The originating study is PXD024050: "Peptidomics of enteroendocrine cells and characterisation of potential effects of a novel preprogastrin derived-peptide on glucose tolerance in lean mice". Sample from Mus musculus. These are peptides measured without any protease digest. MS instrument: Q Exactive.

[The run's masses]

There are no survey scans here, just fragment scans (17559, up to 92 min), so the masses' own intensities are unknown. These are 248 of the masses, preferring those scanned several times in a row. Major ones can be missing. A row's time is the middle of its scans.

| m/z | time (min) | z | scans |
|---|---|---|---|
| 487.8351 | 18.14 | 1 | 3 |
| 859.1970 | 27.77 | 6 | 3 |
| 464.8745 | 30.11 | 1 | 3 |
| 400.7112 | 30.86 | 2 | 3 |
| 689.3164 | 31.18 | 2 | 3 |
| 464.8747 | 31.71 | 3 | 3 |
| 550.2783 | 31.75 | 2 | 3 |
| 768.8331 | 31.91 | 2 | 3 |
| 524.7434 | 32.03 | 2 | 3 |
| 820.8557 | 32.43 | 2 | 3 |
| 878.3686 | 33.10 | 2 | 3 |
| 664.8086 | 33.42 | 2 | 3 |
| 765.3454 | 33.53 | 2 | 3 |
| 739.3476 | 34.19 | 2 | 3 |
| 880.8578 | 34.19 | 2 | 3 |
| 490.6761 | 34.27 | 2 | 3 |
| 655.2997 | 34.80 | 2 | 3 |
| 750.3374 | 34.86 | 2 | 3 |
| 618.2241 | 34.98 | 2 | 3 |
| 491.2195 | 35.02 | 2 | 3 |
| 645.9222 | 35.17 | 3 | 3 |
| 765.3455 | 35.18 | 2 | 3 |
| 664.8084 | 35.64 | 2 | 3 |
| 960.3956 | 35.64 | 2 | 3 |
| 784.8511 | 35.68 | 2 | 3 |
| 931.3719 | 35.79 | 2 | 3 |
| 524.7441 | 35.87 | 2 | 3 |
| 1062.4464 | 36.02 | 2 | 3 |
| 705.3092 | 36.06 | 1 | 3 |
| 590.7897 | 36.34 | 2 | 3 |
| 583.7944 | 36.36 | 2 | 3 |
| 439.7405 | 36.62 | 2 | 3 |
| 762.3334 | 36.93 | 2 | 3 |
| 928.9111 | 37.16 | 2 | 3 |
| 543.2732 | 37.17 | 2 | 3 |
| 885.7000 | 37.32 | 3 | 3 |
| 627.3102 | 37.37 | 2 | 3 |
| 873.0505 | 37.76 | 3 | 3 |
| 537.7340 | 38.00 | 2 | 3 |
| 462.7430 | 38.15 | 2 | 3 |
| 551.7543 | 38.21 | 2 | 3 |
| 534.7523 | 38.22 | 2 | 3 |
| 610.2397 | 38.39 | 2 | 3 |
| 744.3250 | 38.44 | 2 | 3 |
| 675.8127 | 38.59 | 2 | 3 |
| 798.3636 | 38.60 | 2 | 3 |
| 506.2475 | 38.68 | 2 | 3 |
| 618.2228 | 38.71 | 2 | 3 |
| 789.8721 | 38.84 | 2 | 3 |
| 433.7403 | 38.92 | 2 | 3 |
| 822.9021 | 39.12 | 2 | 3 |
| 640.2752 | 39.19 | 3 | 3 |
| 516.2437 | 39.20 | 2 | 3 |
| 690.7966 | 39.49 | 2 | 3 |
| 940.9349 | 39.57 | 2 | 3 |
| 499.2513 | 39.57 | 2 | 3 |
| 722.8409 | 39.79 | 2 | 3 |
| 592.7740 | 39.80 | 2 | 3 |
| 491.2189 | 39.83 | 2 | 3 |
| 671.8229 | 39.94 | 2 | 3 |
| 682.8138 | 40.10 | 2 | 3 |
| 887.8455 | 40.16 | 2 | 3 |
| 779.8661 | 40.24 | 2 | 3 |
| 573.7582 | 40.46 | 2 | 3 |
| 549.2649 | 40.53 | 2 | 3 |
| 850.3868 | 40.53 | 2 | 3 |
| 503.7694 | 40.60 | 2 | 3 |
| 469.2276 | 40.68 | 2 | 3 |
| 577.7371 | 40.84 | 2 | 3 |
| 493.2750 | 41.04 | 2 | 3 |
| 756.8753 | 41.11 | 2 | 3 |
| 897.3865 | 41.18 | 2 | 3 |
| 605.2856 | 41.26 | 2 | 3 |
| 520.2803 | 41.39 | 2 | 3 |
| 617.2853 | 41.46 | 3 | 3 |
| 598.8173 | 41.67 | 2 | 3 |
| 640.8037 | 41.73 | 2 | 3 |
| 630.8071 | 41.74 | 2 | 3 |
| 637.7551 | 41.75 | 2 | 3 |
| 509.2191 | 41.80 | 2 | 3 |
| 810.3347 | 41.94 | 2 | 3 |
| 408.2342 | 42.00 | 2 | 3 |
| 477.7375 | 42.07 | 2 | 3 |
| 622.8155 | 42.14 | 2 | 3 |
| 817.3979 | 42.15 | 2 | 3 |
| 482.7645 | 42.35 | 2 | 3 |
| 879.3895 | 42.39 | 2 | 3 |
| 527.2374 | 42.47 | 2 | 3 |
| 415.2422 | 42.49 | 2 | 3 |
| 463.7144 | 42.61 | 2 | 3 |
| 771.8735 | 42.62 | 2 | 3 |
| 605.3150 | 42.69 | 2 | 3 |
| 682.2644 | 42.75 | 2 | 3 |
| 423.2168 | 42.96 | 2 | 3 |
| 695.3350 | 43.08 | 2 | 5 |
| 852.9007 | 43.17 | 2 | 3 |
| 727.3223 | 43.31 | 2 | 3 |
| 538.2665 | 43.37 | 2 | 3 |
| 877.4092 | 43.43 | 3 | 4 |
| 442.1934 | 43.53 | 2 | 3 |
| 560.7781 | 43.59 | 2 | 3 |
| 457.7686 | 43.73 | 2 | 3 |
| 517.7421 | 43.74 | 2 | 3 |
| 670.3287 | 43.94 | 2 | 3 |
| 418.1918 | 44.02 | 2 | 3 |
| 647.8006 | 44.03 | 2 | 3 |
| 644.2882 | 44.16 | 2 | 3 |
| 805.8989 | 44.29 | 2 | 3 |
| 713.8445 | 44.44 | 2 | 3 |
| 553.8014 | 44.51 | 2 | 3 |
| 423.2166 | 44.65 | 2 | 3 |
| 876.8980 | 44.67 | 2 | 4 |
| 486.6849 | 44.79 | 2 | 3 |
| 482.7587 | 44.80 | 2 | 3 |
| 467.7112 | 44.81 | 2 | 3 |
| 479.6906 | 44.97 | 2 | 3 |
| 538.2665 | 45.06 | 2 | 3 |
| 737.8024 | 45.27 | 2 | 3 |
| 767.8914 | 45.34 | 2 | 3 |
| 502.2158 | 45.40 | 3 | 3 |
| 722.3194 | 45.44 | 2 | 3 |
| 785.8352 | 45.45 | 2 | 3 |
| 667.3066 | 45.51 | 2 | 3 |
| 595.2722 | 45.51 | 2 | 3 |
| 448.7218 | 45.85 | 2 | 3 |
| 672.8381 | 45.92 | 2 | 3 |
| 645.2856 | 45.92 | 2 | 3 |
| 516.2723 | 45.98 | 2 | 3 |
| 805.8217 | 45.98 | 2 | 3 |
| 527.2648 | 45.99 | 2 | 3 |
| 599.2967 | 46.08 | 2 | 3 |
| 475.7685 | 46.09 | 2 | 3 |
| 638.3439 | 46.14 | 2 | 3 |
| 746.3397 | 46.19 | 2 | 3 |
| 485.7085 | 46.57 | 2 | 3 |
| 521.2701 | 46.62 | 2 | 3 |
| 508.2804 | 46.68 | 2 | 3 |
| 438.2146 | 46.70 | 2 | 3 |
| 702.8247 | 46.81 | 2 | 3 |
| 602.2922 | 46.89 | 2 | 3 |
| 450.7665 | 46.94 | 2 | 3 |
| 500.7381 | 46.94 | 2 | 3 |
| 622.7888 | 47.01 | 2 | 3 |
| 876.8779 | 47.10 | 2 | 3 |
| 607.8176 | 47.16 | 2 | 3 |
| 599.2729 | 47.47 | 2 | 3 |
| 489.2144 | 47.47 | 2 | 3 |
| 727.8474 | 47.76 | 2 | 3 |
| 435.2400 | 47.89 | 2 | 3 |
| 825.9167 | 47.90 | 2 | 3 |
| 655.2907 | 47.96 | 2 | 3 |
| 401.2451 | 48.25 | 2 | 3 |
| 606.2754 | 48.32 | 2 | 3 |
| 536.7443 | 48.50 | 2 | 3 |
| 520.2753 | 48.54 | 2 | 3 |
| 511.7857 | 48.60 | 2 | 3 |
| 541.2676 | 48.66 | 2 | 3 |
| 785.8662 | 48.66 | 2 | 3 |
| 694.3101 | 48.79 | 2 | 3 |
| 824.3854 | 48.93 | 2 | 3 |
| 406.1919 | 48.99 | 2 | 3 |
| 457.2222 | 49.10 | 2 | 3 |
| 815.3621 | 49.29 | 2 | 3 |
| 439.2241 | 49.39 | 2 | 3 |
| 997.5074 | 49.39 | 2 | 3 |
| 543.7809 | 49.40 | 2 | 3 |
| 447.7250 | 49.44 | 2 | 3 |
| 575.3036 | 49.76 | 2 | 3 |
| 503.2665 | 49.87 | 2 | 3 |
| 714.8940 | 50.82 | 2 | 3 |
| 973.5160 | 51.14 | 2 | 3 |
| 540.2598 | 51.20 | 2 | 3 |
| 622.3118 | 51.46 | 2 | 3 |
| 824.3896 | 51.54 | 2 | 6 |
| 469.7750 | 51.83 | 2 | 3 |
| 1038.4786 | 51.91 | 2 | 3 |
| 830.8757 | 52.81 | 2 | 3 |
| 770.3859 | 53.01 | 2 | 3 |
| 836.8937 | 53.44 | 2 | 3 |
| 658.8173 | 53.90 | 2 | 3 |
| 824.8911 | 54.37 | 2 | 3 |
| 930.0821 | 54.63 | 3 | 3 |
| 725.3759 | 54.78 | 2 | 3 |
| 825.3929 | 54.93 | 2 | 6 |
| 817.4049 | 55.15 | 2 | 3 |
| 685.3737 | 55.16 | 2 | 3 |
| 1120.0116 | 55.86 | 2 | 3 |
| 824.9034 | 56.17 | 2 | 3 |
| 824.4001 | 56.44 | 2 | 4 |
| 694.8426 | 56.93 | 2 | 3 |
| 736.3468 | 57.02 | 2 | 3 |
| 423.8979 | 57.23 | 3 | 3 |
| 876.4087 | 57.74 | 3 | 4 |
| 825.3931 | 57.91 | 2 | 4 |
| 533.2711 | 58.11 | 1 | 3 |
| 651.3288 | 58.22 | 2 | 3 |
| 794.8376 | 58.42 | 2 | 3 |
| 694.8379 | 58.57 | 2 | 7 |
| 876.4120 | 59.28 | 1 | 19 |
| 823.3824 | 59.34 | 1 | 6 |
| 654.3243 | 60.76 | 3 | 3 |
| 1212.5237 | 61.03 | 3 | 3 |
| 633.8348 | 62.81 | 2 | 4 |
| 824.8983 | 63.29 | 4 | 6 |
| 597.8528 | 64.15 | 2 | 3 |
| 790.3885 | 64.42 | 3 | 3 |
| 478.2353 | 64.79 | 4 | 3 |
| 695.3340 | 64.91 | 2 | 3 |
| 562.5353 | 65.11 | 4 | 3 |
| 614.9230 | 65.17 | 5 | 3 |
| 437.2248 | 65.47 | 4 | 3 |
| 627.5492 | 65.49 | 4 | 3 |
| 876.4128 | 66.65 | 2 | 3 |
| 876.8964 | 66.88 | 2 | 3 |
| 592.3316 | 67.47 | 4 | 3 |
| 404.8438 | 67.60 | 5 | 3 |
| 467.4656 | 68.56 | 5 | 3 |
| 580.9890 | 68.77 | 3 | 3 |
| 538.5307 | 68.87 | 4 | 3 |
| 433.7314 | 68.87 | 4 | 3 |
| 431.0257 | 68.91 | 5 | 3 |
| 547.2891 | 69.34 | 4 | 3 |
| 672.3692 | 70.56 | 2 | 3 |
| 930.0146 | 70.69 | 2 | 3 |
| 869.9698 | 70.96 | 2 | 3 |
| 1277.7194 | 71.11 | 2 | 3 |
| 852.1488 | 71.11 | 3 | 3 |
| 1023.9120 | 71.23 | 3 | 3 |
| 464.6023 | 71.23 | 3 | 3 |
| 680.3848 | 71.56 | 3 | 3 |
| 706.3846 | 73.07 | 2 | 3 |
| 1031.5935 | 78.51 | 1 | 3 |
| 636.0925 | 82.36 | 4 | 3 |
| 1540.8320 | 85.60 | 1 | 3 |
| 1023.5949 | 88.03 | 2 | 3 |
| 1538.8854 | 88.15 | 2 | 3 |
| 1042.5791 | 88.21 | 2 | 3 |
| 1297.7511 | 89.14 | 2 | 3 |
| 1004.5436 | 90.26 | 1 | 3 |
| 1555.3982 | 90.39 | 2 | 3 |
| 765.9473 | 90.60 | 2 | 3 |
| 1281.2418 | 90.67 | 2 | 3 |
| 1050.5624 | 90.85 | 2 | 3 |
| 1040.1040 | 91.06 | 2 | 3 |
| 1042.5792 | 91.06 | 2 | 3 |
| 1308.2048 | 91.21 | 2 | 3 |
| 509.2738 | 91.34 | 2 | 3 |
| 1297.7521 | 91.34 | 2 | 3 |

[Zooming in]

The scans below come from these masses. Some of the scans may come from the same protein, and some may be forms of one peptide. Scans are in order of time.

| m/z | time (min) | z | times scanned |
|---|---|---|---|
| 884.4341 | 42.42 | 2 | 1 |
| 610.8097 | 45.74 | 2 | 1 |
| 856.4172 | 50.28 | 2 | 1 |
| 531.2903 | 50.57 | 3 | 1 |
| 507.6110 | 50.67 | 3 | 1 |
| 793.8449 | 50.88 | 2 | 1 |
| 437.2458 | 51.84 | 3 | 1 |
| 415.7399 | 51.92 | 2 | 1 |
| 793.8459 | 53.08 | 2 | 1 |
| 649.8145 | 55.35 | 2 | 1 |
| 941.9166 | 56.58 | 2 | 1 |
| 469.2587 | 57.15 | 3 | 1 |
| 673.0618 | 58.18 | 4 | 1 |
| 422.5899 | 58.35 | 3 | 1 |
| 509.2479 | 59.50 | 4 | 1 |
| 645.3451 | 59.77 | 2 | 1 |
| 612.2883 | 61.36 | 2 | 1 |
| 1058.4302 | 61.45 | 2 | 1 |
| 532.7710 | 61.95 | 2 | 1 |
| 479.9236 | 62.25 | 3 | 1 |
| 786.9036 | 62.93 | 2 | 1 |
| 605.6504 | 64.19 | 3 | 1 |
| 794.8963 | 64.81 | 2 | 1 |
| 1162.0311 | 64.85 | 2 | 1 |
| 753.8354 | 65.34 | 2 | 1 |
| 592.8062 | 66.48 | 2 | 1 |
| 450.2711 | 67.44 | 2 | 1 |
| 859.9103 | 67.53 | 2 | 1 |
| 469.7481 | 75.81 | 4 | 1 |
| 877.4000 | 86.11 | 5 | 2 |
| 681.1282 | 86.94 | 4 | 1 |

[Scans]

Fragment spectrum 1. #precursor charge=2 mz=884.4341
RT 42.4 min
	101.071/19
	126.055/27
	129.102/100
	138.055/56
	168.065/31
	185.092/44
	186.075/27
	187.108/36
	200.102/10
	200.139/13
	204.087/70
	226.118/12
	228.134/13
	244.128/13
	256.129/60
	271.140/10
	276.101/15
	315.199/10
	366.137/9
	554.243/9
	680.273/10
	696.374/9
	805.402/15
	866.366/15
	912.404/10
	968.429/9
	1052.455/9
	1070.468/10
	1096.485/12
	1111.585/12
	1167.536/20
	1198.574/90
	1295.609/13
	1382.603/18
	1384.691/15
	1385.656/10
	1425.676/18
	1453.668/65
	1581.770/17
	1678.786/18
Top candidate: (ac)-AAAQPESRDGAAQSAKPA (high, 99%)
Peaks accounted for: 1453.668 = b15, 256.129 = b3, 185.092 = b2, 187.108 = y2, 1167.536 = b12, 101.071 = immonium Q, 1382.603 = b14, 1425.676 = a15, 1678.786 = b17, 1581.770 = b16, 1384.691 = y14, 1295.609 = b13, 228.134 = a3, 1096.485 = b11, 200.102 = internal GAA, 315.199 = y3, 271.140 = internal AAQ, 968.429 = b9

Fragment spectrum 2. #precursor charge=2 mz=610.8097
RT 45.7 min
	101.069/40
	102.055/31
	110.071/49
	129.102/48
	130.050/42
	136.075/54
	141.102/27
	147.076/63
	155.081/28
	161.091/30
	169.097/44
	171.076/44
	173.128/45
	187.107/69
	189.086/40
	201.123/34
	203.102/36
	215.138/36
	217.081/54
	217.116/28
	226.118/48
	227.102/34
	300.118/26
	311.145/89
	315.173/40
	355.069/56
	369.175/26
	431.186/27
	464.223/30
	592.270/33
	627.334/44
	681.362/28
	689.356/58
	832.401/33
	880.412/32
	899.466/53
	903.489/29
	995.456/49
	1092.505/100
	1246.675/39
Top candidate: TSETLSQAGQKA (fairly high, 90%)
Peaks accounted for: 689.356 = y7, 171.076 = b2-H2O, 189.086 = b2, 201.123 = y2-NH3, 102.055 = immonium E, 161.091 = a2, 903.489 = y9, 300.118 = b3-H2O

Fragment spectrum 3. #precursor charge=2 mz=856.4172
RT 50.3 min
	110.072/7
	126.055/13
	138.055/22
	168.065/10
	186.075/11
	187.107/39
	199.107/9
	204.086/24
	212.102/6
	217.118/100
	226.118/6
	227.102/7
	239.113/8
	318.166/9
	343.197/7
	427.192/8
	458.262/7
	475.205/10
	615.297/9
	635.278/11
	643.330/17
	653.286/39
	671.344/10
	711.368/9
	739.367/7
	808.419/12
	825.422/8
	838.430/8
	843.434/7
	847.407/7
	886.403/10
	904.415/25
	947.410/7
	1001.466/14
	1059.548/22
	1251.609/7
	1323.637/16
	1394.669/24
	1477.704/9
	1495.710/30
Top candidate: HTTSPEPPGPPPQATPT (high, 99%)
Peaks accounted for: 217.118 = y2, 653.286 = b6, 1495.710 = b15, 904.415 = b9, 1394.669 = b14, 1059.548 = y11, 1323.637 = b13, 1001.466 = b10, 808.419 = y8, 635.278 = b6-H2O, 886.403 = b9-H2O, 199.107 = y2-H2O, 1477.704 = b15-H2O, 711.368 = y7, 318.166 = y3, 239.113 = b2, 427.192 = b4, 227.102 = internal PE, 110.072 = immonium H, 226.118 = internal PQ

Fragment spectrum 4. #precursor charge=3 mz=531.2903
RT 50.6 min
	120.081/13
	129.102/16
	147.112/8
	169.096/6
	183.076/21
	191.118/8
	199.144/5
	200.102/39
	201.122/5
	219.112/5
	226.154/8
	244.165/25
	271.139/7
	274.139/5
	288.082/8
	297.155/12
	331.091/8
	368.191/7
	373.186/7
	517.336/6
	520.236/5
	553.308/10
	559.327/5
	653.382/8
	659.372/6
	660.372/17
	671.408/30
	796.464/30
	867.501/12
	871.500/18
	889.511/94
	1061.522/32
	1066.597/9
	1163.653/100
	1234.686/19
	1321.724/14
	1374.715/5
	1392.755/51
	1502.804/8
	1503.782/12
Top candidate: AQASAPAQAPKGAQAPK (high, 99%)
Peaks accounted for: 1163.653 = y12, 1392.755 = y15, 200.102 = b2, 796.464 = y8, 244.165 = y2, 183.076 = b2-NH3, 1234.686 = y13, 129.102 = y1-H2O, 1321.724 = y14, 297.155 = internal PAQ, 1503.782 = y16-NH3, 867.501 = y9, 553.308 = internal PKGAQA, 1066.597 = y11, 1502.804 = y16-H2O, 147.112 = y1, 226.154 = y2-H2O, 368.191 = internal APAQ, 271.139 = b3, 169.096 = internal AP

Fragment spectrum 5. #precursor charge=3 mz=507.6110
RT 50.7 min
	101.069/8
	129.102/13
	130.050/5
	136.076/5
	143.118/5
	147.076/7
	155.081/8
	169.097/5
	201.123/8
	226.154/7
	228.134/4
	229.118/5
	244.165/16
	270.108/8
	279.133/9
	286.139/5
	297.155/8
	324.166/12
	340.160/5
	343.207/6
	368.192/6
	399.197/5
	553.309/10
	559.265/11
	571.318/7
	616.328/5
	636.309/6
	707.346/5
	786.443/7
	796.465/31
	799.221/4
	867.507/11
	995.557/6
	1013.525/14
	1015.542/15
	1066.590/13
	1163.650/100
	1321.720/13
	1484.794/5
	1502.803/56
Against scan 4, this peptide measures about 71.04 Da lighter. The peaks in common include scan 4's y2, y8, y9, y11, y12 and y14.
Top candidate: QASAPAQAPKGAQAPK (high, 99%)
Peaks accounted for: 1163.650 = y12, 796.465 = y8, 244.165 = y2, 129.102 = y1-H2O, 1066.590 = y11, 1321.720 = y14, 867.507 = y9, 553.309 = internal PKGAQA, 297.155 = internal PAQ, 101.069 = a1, 270.108 = b3-NH3, 226.154 = y2-H2O, 571.318 = y6, 636.309 = b7-H2O, 995.557 = y10, 368.192 = internal APAQ, 707.346 = b8-H2O, 169.097 = internal AP, 340.160 = b4-H2O

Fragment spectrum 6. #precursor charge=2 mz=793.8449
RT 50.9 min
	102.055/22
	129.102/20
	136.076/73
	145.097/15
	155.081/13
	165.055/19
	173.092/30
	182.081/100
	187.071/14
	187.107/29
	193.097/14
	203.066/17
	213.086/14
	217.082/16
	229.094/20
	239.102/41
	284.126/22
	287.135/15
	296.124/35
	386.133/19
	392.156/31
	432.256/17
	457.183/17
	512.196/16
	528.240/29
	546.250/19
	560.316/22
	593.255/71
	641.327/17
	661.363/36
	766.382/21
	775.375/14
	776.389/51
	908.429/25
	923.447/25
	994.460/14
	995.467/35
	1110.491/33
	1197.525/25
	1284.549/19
Top candidate: TASSGAALTDAESEGGY (fairly high, 90%)
Peaks accounted for: 182.081 = y1, 136.076 = immonium Y, 239.102 = y2, 296.124 = y3, 173.092 = b2, 528.240 = b7-H2O, 102.055 = immonium E, 546.250 = b7, 641.327 = b8-H2O, 512.196 = y5, 145.097 = a2, 287.135 = internal SGAA, 155.081 = b2-H2O

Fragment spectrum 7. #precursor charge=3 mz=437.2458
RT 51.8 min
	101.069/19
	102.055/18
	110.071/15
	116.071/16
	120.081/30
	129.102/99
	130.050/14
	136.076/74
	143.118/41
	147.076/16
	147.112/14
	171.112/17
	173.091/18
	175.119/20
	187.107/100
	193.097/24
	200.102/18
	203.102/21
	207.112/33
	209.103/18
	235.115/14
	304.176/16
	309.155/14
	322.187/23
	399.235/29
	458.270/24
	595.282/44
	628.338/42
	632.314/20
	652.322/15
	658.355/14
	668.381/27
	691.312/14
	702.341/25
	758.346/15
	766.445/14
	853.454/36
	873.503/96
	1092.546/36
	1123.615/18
Top candidate: AGAKAPAKAQASAPA (fairly high, 90%)
Peaks accounted for: 187.107 = y2, 399.235 = b5, 101.069 = a2, 200.102 = b3, 1123.615 = b13, 766.445 = b9

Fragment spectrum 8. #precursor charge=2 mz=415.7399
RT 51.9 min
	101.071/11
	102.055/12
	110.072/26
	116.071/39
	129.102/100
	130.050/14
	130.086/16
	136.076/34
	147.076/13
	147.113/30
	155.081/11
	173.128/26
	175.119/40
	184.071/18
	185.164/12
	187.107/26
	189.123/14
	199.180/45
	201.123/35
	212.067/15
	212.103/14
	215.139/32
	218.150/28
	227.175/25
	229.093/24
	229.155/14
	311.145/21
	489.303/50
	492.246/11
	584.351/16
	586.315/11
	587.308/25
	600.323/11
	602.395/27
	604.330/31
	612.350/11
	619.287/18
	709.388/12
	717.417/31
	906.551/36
Top candidate: NNLGTIAK (fairly high, 85%)
Peaks accounted for: 129.102 = y1-H2O, 489.303 = y5, 201.123 = y2-NH3, 147.113 = y1, 218.150 = y2, 229.093 = b2, 130.086 = y1-NH3, 212.067 = b2-NH3

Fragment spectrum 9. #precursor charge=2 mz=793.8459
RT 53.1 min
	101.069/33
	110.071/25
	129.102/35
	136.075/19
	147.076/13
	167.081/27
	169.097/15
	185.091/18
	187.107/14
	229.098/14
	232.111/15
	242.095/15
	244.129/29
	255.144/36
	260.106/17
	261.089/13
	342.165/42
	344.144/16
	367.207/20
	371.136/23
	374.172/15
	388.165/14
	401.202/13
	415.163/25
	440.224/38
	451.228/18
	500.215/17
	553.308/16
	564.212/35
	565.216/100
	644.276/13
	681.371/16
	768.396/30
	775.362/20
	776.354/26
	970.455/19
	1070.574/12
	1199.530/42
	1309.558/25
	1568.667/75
Top candidate: QMQGGDSDSGALGQHV (high, 99%)
Peaks accounted for: 1199.530 = y13, 440.224 = y4, 255.144 = y2, 101.069 = a1, 768.396 = y8, 1309.558 = y14-H2O, 110.071 = immonium H, 371.136 = b3-NH3, 970.455 = y10, 260.106 = b2, 681.371 = y7, 553.308 = y5, 232.111 = a2, 242.095 = b2-H2O, 388.165 = b3

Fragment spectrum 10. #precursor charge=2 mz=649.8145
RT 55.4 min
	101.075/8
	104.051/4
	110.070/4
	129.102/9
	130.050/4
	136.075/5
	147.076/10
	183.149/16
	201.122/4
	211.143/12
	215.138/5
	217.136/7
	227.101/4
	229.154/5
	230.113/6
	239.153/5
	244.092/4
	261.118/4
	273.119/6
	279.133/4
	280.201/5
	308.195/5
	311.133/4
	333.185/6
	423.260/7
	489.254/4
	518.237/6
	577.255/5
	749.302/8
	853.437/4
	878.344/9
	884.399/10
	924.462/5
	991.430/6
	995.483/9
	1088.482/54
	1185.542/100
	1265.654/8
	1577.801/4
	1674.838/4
Top candidate: IPPLEGDEDASR (high, 99%)
Peaks accounted for: 1185.542 = y11, 1088.482 = y10, 183.149 = a2, 211.143 = b2, 878.344 = y8, 749.302 = y7, 333.185 = y3, 991.430 = y9, 280.201 = a3, 308.195 = b3, 577.255 = y5

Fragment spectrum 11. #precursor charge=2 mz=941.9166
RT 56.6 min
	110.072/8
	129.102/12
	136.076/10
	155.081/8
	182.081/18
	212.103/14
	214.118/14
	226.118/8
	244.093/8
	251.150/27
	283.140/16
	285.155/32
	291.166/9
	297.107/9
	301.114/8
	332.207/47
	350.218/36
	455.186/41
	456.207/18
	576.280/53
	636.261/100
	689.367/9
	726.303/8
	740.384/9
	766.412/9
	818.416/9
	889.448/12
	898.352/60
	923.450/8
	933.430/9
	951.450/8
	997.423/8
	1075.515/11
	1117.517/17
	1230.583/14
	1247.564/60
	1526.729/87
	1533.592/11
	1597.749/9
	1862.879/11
Top candidate: HLVPGAGGEAGEGDPGGAGDY (fairly high, 90%)
Peaks accounted for: 636.261 = y7, 1247.564 = b14, 332.207 = b3-H2O, 455.186 = internal PGGAGD, 350.218 = b3, 251.150 = b2, 182.081 = y1, 283.140 = internal PGAG, 212.103 = internal PGG, 889.448 = b10, 1533.592 = y18, 1075.515 = b12, 136.076 = immonium Y, 297.107 = y2, 689.367 = b8, 818.416 = b9, 110.072 = immonium H, 155.081 = internal PG, 301.114 = internal GAGD, 226.118 = internal PGA, 244.093 = internal GGE

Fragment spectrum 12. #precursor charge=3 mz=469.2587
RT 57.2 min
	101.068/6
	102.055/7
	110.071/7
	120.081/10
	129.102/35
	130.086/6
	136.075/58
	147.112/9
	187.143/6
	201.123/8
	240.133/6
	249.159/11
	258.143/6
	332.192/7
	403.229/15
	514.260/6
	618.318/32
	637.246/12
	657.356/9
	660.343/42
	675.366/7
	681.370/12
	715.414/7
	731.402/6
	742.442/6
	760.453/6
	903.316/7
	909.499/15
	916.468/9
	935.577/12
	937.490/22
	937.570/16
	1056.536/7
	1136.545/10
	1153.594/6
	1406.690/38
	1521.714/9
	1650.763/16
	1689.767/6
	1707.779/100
Top candidate: KKTSETLSQAGQK (high, 99%)
Peaks accounted for: 129.102 = b2^2, 618.318 = y6, 403.229 = y4, 147.112 = y1, 657.356 = b6-H2O, 332.192 = y3, 675.366 = b6, 102.055 = immonium E, 731.402 = y7, 130.086 = y1-NH3, 514.260 = y5-NH3, 258.143 = y2-NH3

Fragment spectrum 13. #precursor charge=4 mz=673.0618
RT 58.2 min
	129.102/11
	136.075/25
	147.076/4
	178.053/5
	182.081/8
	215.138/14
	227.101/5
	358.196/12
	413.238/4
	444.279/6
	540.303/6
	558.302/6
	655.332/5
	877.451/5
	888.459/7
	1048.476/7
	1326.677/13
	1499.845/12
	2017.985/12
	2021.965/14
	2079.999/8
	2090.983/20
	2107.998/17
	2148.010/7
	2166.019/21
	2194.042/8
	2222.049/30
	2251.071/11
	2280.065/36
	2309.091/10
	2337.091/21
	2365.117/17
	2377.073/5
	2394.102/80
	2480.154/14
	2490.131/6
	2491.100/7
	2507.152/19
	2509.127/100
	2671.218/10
Top candidate: no peptide assigned

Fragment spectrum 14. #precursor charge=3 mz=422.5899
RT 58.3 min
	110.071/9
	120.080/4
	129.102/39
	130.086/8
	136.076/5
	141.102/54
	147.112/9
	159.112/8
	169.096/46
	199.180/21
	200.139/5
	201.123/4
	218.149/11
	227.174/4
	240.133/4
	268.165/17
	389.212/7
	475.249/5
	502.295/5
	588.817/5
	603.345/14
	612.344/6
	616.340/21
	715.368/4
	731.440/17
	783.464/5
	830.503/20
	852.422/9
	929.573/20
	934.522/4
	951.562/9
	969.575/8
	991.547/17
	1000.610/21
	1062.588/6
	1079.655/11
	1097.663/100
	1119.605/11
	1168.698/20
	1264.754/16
Top candidate: PAPAVVKKQEAK (high, 99%)
Peaks accounted for: 1097.663 = y10, 141.102 = a2, 169.096 = b2, 129.102 = y1-H2O, 1000.610 = y9, 1168.698 = y11, 830.503 = y7, 929.573 = y8, 268.165 = internal PAV, 731.440 = y6, 603.345 = y5, 218.149 = y2, 1079.655 = y10-H2O, 147.112 = y1, 130.086 = y1-NH3, 200.139 = y2-H2O, 475.249 = y4, 240.133 = internal APA, 201.123 = y2-NH3

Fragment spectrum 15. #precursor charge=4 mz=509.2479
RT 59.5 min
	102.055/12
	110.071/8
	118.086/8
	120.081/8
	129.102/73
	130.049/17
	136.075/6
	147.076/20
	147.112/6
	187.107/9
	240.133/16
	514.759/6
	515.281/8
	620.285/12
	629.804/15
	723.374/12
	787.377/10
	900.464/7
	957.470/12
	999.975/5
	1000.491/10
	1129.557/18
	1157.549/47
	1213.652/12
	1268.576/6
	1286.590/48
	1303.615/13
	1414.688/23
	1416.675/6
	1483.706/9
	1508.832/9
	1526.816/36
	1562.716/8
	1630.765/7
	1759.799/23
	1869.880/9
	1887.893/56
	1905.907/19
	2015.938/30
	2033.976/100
Top candidate: SVREAREEAEEKSEEKQ (high, 99%)
Peaks accounted for: 2033.976 = precursor, 1887.893 = b16, 1286.590 = b11, 1157.549 = b10, 1414.688 = b12, 1759.799 = b15, 147.076 = y1, 1129.557 = a10, 130.049 = y1-NH3, 102.055 = immonium E, 957.470 = b8, 620.285 = y5, 1483.706 = b13-H2O, 1869.880 = b16-H2O, 187.107 = b2, 1562.716 = y13, 1630.765 = b14, 514.759 = b9^2, 1268.576 = b11-H2O

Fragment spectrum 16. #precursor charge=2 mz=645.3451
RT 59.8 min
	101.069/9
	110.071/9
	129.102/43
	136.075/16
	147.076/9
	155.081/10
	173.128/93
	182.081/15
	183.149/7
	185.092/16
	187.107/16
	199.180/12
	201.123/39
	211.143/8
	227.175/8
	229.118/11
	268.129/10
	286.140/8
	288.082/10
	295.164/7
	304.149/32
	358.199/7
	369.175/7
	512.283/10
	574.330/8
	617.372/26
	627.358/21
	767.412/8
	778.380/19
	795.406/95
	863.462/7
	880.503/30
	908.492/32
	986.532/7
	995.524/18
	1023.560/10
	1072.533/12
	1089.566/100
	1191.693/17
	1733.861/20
Top candidate: TVPIREQGNIY (low, 45%)
Peaks accounted for: 1089.566 = y9, 173.128 = a2, 201.123 = b2, 995.524 = b9, 136.075 = immonium Y, 182.081 = y1, 1072.533 = y9-NH3, 863.462 = b8-H2O, 295.164 = y2

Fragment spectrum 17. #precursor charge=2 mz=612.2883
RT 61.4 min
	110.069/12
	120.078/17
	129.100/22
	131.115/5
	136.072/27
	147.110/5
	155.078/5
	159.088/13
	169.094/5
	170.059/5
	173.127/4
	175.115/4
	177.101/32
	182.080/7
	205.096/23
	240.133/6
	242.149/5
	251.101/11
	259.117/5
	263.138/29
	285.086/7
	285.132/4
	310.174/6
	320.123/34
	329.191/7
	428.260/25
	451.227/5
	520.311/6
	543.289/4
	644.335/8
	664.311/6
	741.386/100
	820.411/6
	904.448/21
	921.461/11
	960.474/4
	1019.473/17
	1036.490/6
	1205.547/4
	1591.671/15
Top candidate: GFDYPTDVGPR (high, 99%)
Peaks accounted for: 741.386 = y7, 320.123 = b3, 177.101 = a2, 428.260 = y4, 205.096 = b2, 904.448 = y8, 1019.473 = y9, 120.078 = immonium F, 644.335 = y6, 329.191 = y3, 543.289 = y5

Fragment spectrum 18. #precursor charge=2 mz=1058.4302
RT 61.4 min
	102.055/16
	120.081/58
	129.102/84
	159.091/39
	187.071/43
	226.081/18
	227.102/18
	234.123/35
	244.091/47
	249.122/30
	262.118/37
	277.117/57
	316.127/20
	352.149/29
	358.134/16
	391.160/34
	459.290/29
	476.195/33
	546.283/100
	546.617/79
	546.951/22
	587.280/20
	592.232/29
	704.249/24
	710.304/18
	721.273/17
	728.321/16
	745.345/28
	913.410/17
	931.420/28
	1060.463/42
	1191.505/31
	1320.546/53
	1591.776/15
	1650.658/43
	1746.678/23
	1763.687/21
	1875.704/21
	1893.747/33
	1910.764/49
Top candidate: TKDQNGTWEMESNENFEG (fairly high, 90%)
Peaks accounted for: 120.081 = immonium F, 1320.546 = b11, 187.071 = y2-H2O, 1650.658 = b14, 1060.463 = b9, 159.091 = immonium W, 391.160 = internal ENF, 1893.747 = b16-H2O, 1191.505 = b10, 352.149 = y3, 931.420 = b8, 745.345 = b7, 1746.678 = b15-H2O, 587.280 = b5, 913.410 = b8-H2O, 358.134 = internal DQN, 102.055 = immonium E, 728.321 = b7-NH3

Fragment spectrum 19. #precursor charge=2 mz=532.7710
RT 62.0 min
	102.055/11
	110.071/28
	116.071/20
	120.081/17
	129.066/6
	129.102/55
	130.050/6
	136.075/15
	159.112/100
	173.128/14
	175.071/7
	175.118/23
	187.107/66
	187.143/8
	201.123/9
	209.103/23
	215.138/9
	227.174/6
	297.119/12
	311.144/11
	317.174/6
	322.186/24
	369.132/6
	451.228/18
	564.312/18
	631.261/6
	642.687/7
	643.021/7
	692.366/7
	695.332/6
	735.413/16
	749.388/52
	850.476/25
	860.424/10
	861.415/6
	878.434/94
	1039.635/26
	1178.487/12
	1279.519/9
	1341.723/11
Top candidate: SVEGQLEFR (high, 99%)
Peaks accounted for: 159.112 = a2, 878.434 = y7, 187.107 = b2, 749.388 = y6, 322.186 = y2, 175.118 = y1, 451.228 = y3, 564.312 = y4, 120.081 = immonium F, 102.055 = immonium E, 860.424 = y7-H2O, 692.366 = y5

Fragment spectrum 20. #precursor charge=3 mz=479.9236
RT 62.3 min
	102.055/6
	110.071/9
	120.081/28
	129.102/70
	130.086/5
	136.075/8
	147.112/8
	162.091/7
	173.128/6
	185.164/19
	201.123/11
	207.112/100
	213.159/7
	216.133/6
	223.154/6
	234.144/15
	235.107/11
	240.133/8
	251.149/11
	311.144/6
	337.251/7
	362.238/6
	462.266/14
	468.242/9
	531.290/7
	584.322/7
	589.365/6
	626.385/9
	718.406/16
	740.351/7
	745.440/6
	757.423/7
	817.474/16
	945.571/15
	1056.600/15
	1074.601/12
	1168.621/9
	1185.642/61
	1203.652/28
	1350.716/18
Top candidate: SFEEKVENLKSK (high, 99%)
Peaks accounted for: 207.112 = a2, 129.102 = y1-H2O, 1185.642 = y10-H2O, 1203.652 = y10, 120.081 = immonium F, 1350.716 = y11, 718.406 = y6, 817.474 = y7, 234.144 = y2, 1056.600 = y9-H2O, 945.571 = y8, 1074.601 = y9, 235.107 = b2, 147.112 = y1, 102.055 = immonium E, 216.133 = y2-H2O, 589.365 = y5, 311.144 = b5^2, 362.238 = y3, 130.086 = y1-NH3

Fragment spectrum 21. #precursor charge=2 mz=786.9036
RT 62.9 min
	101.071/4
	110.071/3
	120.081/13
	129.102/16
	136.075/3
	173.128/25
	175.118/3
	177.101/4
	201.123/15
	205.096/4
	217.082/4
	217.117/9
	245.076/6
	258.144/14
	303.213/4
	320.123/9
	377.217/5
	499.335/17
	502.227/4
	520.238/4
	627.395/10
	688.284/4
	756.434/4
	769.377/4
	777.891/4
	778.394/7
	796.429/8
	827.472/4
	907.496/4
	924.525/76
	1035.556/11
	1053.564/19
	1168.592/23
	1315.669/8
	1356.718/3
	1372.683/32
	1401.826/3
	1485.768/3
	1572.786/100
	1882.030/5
Top candidate: SLGFDEPAEQPVRK (high, 99%)
Peaks accounted for: 924.525 = y8, 1372.683 = y12, 173.128 = a2, 1168.592 = y10, 1053.564 = y9, 499.335 = y4, 129.102 = y1-H2O, 201.123 = b2, 258.144 = b3, 120.081 = immonium F, 1035.556 = y9-H2O, 627.395 = y5, 320.123 = internal GFD, 1315.669 = y11, 778.394 = precursor-NH3^2, 245.076 = internal DE, 177.101 = internal GF-CO, 205.096 = internal GF, 827.472 = y7, 756.434 = y6, 303.213 = y2, 502.227 = b5-H2O, 907.496 = y8-NH3, 217.082 = internal DE-CO, 520.238 = b5, 101.071 = immonium Q, 777.891 = precursor-H2O^2, 1485.768 = y13

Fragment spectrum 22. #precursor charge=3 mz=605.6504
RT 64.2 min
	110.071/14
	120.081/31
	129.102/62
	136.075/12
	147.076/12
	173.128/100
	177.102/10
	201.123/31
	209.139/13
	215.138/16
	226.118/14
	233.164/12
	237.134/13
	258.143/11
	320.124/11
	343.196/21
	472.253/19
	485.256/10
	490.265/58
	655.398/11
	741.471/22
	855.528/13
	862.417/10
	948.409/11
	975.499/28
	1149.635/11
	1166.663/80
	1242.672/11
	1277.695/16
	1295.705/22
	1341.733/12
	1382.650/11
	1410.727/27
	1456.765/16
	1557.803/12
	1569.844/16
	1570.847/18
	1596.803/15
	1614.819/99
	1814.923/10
Against scan 21, this peptide measures about 242.14 Da heavier. Recurring here: scan 21's b2 and b3. Shifted by that mass: that scan's y4 to 741.471 (y6 here), y8 to 1166.663 (y10 here), y9 to 1295.705 (y11 here), y10 to 1410.727 (y12 here), y11 to 1557.803 (y13 here).
Top candidate: SLGFDEPAEQPVRKNK (fairly high, 90%)
Peaks accounted for: 173.128 = a2, 1614.819 = y14, 1166.663 = y10, 129.102 = y1-H2O, 120.081 = immonium F, 201.123 = b2, 1410.727 = y12, 741.471 = y6, 1295.705 = y11, 1277.695 = y11-H2O, 1596.803 = y14-H2O, 226.118 = internal QP, 1557.803 = y13, 1149.635 = y10-NH3, 320.124 = internal GFD, 258.143 = b3, 1814.923 = precursor

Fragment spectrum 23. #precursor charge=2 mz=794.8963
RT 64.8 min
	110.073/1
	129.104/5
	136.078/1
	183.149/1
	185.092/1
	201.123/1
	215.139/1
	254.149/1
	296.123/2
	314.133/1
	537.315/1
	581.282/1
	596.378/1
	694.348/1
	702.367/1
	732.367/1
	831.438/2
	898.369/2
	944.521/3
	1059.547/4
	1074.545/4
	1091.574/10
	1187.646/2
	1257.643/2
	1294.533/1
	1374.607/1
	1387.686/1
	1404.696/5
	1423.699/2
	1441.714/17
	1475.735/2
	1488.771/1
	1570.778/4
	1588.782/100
Top candidate: (ac)-AAPSEPAGFPRGSRF (fairly high, 90%)
Peaks accounted for: 1588.782 = precursor, 1091.574 = y10, 1404.696 = y13, 1074.545 = y10-NH3, 1423.699 = b14, 1475.735 = y14, 185.092 = b2, 1387.686 = y13-NH3, 702.367 = y6-NH3, 254.149 = a3

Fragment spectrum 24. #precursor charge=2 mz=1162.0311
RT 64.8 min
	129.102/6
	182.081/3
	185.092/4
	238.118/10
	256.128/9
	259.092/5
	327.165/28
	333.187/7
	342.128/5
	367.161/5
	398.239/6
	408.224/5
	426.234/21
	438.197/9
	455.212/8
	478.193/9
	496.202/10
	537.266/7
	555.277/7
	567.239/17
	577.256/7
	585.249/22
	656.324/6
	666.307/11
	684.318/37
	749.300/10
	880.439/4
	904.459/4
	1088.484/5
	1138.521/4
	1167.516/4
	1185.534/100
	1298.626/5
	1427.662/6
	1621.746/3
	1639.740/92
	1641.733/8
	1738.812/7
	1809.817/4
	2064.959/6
Relative to scan 10, the neutral mass is about 1024.43 Da heavier. Shared peaks include that scan's y3, y5, y7, y10 and y11.
Top candidate: EEPSAAVPDEIPPLEGDEDASR (high, 99%)
Peaks accounted for: 1185.534 = y11, 1639.740 = y15, 684.318 = b7, 327.165 = internal PSAA, 585.249 = b6, 426.234 = internal PSAAV, 567.239 = b6-H2O, 666.307 = b7-H2O, 496.202 = b5-H2O, 749.300 = y7, 238.118 = internal PSA-H2O, 256.128 = internal PSA, 455.212 = internal PDEI, 577.256 = y5, 1738.812 = y16, 333.187 = y3, 1427.662 = y13, 656.324 = a7, 2064.959 = y20, 259.092 = b2, 342.128 = internal PDE, 1298.626 = y12, 1088.484 = y10, 1138.521 = b11, 1167.516 = y11-H2O, 185.092 = internal PS

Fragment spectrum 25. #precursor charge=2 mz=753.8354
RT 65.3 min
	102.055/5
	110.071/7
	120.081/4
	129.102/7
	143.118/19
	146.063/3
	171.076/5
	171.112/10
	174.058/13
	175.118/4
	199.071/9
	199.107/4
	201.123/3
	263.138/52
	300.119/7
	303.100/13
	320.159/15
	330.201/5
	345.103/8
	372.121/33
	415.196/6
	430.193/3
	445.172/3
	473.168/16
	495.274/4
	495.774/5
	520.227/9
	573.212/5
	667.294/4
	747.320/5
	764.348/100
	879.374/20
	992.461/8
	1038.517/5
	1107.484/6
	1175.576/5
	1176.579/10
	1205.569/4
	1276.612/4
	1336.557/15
Top candidate: AVGGDDLDPFGC(cam)QR (high, 99%)
Peaks accounted for: 764.348 = y6, 879.374 = y7, 143.118 = a2, 1336.557 = y12, 171.112 = b2, 520.227 = y4, 345.103 = internal GGDD, 992.461 = y8, 1107.484 = y9, 747.320 = y6-NH3, 667.294 = y5, 175.118 = y1, 120.081 = immonium F

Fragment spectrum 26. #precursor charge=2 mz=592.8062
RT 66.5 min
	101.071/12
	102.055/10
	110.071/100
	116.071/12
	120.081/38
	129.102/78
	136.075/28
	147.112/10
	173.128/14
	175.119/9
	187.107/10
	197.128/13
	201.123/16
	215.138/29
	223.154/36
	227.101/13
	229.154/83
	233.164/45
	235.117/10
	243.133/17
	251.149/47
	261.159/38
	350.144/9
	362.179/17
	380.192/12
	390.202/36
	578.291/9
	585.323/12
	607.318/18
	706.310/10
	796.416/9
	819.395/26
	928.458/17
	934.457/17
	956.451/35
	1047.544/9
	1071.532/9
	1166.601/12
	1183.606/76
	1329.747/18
Top candidate: HLEINPDHPI (high, 99%)
Peaks accounted for: 110.071 = immonium H, 229.154 = y2, 251.149 = b2, 223.154 = a2, 956.451 = b8, 215.138 = internal LE-CO, 819.395 = b7, 607.318 = b5, 362.179 = b3-H2O, 934.457 = y8, 928.458 = a8, 243.133 = internal LE, 380.192 = b3, 102.055 = immonium E, 235.117 = internal HP, 350.144 = internal PDH, 1047.544 = y9, 578.291 = y5

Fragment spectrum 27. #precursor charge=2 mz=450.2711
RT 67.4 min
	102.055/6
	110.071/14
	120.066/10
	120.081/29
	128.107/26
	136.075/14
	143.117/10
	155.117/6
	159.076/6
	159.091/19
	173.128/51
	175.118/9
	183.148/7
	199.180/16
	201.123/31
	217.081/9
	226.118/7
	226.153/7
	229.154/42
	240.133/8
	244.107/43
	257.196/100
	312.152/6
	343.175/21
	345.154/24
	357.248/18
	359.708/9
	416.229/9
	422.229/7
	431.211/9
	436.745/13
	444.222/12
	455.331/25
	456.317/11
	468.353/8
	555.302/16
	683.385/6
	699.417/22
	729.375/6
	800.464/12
Top candidate: VTGWVKPI (fairly high, 90%)
Peaks accounted for: 173.128 = a2, 229.154 = y2, 201.123 = b2, 345.154 = internal TGW, 699.417 = y6, 343.175 = internal GWV, 159.091 = immonium W, 357.248 = y3, 444.222 = b4, 800.464 = y7, 456.317 = y4, 416.229 = a4, 240.133 = b3-H2O

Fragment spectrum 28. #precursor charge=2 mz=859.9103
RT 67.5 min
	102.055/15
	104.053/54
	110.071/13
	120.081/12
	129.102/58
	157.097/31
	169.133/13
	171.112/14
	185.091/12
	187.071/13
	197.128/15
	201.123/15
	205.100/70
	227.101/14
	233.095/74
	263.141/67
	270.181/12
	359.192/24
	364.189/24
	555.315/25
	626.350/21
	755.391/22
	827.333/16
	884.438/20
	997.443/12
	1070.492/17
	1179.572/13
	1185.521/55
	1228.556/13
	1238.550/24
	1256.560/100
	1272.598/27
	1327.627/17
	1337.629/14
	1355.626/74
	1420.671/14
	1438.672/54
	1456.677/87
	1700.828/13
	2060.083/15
Top candidate: KTEPVAEEGEDAVTML (high, 99%)
Peaks accounted for: 1256.560 = b12, 1456.677 = b14, 233.095 = internal TM, 1355.626 = b13, 205.100 = internal TM-CO, 263.141 = y2, 1185.521 = b11, 1438.672 = b14-H2O, 104.053 = immonium M, 555.315 = b5, 1238.550 = b12-H2O, 364.189 = y3, 359.192 = b3, 755.391 = b7, 626.350 = b6, 884.438 = b8, 1327.627 = a13, 1070.492 = b10, 201.123 = internal VT, 197.128 = internal PV, 102.055 = immonium E, 227.101 = internal EP, 1337.629 = b13-H2O, 171.112 = internal VA, 169.133 = internal PV-CO, 187.071 = internal EG

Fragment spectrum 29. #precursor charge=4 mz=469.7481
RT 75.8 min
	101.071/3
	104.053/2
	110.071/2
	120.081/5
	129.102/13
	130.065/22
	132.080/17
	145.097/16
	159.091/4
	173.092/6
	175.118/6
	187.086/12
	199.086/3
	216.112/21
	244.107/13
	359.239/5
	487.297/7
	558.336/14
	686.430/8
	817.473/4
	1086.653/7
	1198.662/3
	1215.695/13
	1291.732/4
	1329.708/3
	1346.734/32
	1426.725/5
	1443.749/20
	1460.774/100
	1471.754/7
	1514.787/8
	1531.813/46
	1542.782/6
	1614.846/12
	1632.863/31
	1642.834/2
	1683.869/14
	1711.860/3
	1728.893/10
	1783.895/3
Top candidate: GWTANMERIMKAQALR (high, 99%)
Peaks accounted for: 1460.774 = y12, 1531.813 = y13, 1346.734 = y11, 1632.863 = y14, 216.112 = a2, 1443.749 = y12-NH3, 145.097 = internal TA-CO, 558.336 = y5, 244.107 = b2, 1215.695 = y10, 1614.846 = y14-H2O, 686.430 = y6, 1514.787 = y13-NH3, 1086.653 = y9, 487.297 = y4, 173.092 = internal TA, 175.118 = y1, 359.239 = y3, 159.091 = immonium W, 817.473 = y7, 1329.708 = y11-NH3, 1198.662 = y10-NH3, 101.071 = immonium Q, 104.053 = immonium M

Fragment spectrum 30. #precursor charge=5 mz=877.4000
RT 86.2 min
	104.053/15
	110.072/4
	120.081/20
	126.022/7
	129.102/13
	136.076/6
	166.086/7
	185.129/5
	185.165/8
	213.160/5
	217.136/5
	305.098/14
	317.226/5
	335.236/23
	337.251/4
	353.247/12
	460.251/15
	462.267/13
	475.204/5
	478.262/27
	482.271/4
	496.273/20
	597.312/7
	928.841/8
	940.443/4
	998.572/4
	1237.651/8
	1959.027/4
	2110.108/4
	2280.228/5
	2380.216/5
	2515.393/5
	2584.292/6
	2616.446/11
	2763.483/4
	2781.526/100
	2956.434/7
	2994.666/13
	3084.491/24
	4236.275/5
Top candidate: not identified

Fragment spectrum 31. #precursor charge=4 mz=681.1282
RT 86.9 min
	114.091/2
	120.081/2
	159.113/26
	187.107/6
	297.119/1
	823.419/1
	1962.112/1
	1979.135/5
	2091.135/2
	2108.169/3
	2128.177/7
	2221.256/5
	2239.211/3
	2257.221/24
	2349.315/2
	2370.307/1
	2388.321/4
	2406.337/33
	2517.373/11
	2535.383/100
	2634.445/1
Relative to scan 19, this peptide measures about 1656.96 Da heavier. Shared peaks include that scan's b2. Shifted by that mass: that scan's y2 to 1979.135 (y16 here), y3 to 2108.169 (y17 here), y4 to 2221.256 (y18 here), y5 to 2349.315 (y19 here), y6 to 2406.337 (y20 here).
Top candidate: SVEGQLEFRALLFIPRRAPFDLF (fairly high, 90%)
Peaks accounted for: 2535.383 = y21, 2406.337 = y20, 159.113 = a2, 2517.373 = y21-H2O, 187.107 = b2, 1979.135 = y16, 2221.256 = y18, 2388.321 = y20-H2O, 2108.169 = y17, 2349.315 = y19, 2091.135 = y17-NH3, 120.081 = immonium F, 1962.112 = y16-NH3, 2634.445 = y22

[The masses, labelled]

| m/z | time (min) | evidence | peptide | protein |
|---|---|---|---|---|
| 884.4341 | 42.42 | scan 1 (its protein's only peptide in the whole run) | (ac)-AAAQPESRDGAAQSAKPA | Rnf114 (rests on one peptide) |
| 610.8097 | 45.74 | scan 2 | TSETLSQAGQKA | Tpd52 |
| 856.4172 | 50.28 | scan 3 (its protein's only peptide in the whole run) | HTTSPEPPGPPPQATPT | Gga1 (rests on one peptide) |
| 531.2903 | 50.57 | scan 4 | AQASAPAQAPKGAQAPK | Rpl29 |
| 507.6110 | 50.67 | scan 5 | QASAPAQAPKGAQAPK | Rpl29 |
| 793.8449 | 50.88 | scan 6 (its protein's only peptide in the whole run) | TASSGAALTDAESEGGY | Rmdn3 (rests on one peptide) |
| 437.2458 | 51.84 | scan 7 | AGAKAPAKAQASAPA | Rpl29 |
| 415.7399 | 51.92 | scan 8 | NNLGTIAK | Hsp90ab1 (or a close relative) |
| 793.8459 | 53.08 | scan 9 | QMQGGDSDSGALGQHV | Septin2 |
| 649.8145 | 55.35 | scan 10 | IPPLEGDEDASR | Hsp90ab1 |
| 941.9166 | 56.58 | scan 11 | HLVPGAGGEAGEGDPGGAGDY | Pabpn1 |
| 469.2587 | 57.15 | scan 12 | KKTSETLSQAGQK | Tpd52 |
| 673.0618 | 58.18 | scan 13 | unlabelled | - |
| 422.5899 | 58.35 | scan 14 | PAPAVVKKQEAK | Rpl7a |
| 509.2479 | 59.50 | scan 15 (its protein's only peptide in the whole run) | SVREAREEAEEKSEEKQ | Ranbp1 (rests on one peptide) |
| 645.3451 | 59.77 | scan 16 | TVPIREQGNIY (only a guess) | - |
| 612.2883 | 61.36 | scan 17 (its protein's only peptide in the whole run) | GFDYPTDVGPR | Raver1 (rests on one peptide) |
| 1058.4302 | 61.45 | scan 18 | TKDQNGTWEMESNENFEG | Rbp2 |
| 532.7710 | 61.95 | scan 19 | SVEGQLEFR | Hsp90ab1 (or a close relative) |
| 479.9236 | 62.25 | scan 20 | SFEEKVENLKSK | Tpd52 |
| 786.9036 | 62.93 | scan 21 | SLGFDEPAEQPVRK | Jpt1 |
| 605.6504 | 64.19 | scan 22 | SLGFDEPAEQPVRKNK | Jpt1 |
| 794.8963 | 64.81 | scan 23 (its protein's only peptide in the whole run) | (ac)-AAPSEPAGFPRGSRF | Gfer (rests on one peptide) |
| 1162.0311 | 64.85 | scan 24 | EEPSAAVPDEIPPLEGDEDASR | Hsp90ab1 |
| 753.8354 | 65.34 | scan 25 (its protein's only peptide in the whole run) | AVGGDDLDPFGC(cam)QR | Psmf1 (rests on one peptide) |
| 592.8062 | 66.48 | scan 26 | HLEINPDHPI | Hsp90ab1 |
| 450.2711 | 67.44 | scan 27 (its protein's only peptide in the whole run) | VTGWVKPI | Idh1 (rests on one peptide) |
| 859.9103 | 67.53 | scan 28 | KTEPVAEEGEDAVTML | Tpd52 |
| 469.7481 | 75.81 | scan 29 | GWTANMERIMKAQALR | Hsp90ab1 (or a close relative) |
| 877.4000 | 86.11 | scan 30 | unlabelled | - |
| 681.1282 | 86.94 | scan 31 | SVEGQLEFRALLFIPRRAPFDLF | Hsp90ab1 |

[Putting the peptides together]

- Scans 2, 12, 20 and 28: 4 peptides of Tumor protein D52 (Tpd52, Q62393). These scans cover residues 49-64, 136-149 and 175-186 of its 224 residues.
- Scans 4, 5 and 7: 3 peptides of Large ribosomal subunit protein eL29 (Rpl29, P47915). These scans cover residues 127-151 of its 160 residues.
- Scans 8, 10, 19, 24, 26, 29 and 31: 7 peptides of Heat shock protein HSP 90-beta (Hsp90ab1, P11499). These scans cover residues 100-107, 322-344, 597-612, 625-634 and 698-719 of its 724 residues. 3 of the peptides could also come from a close relative.
- Scans 21 and 22: 2 peptides of Jupiter microtubule associated homolog 1 (Jpt1, P97825). These scans cover residues 31-46 of its 154 residues.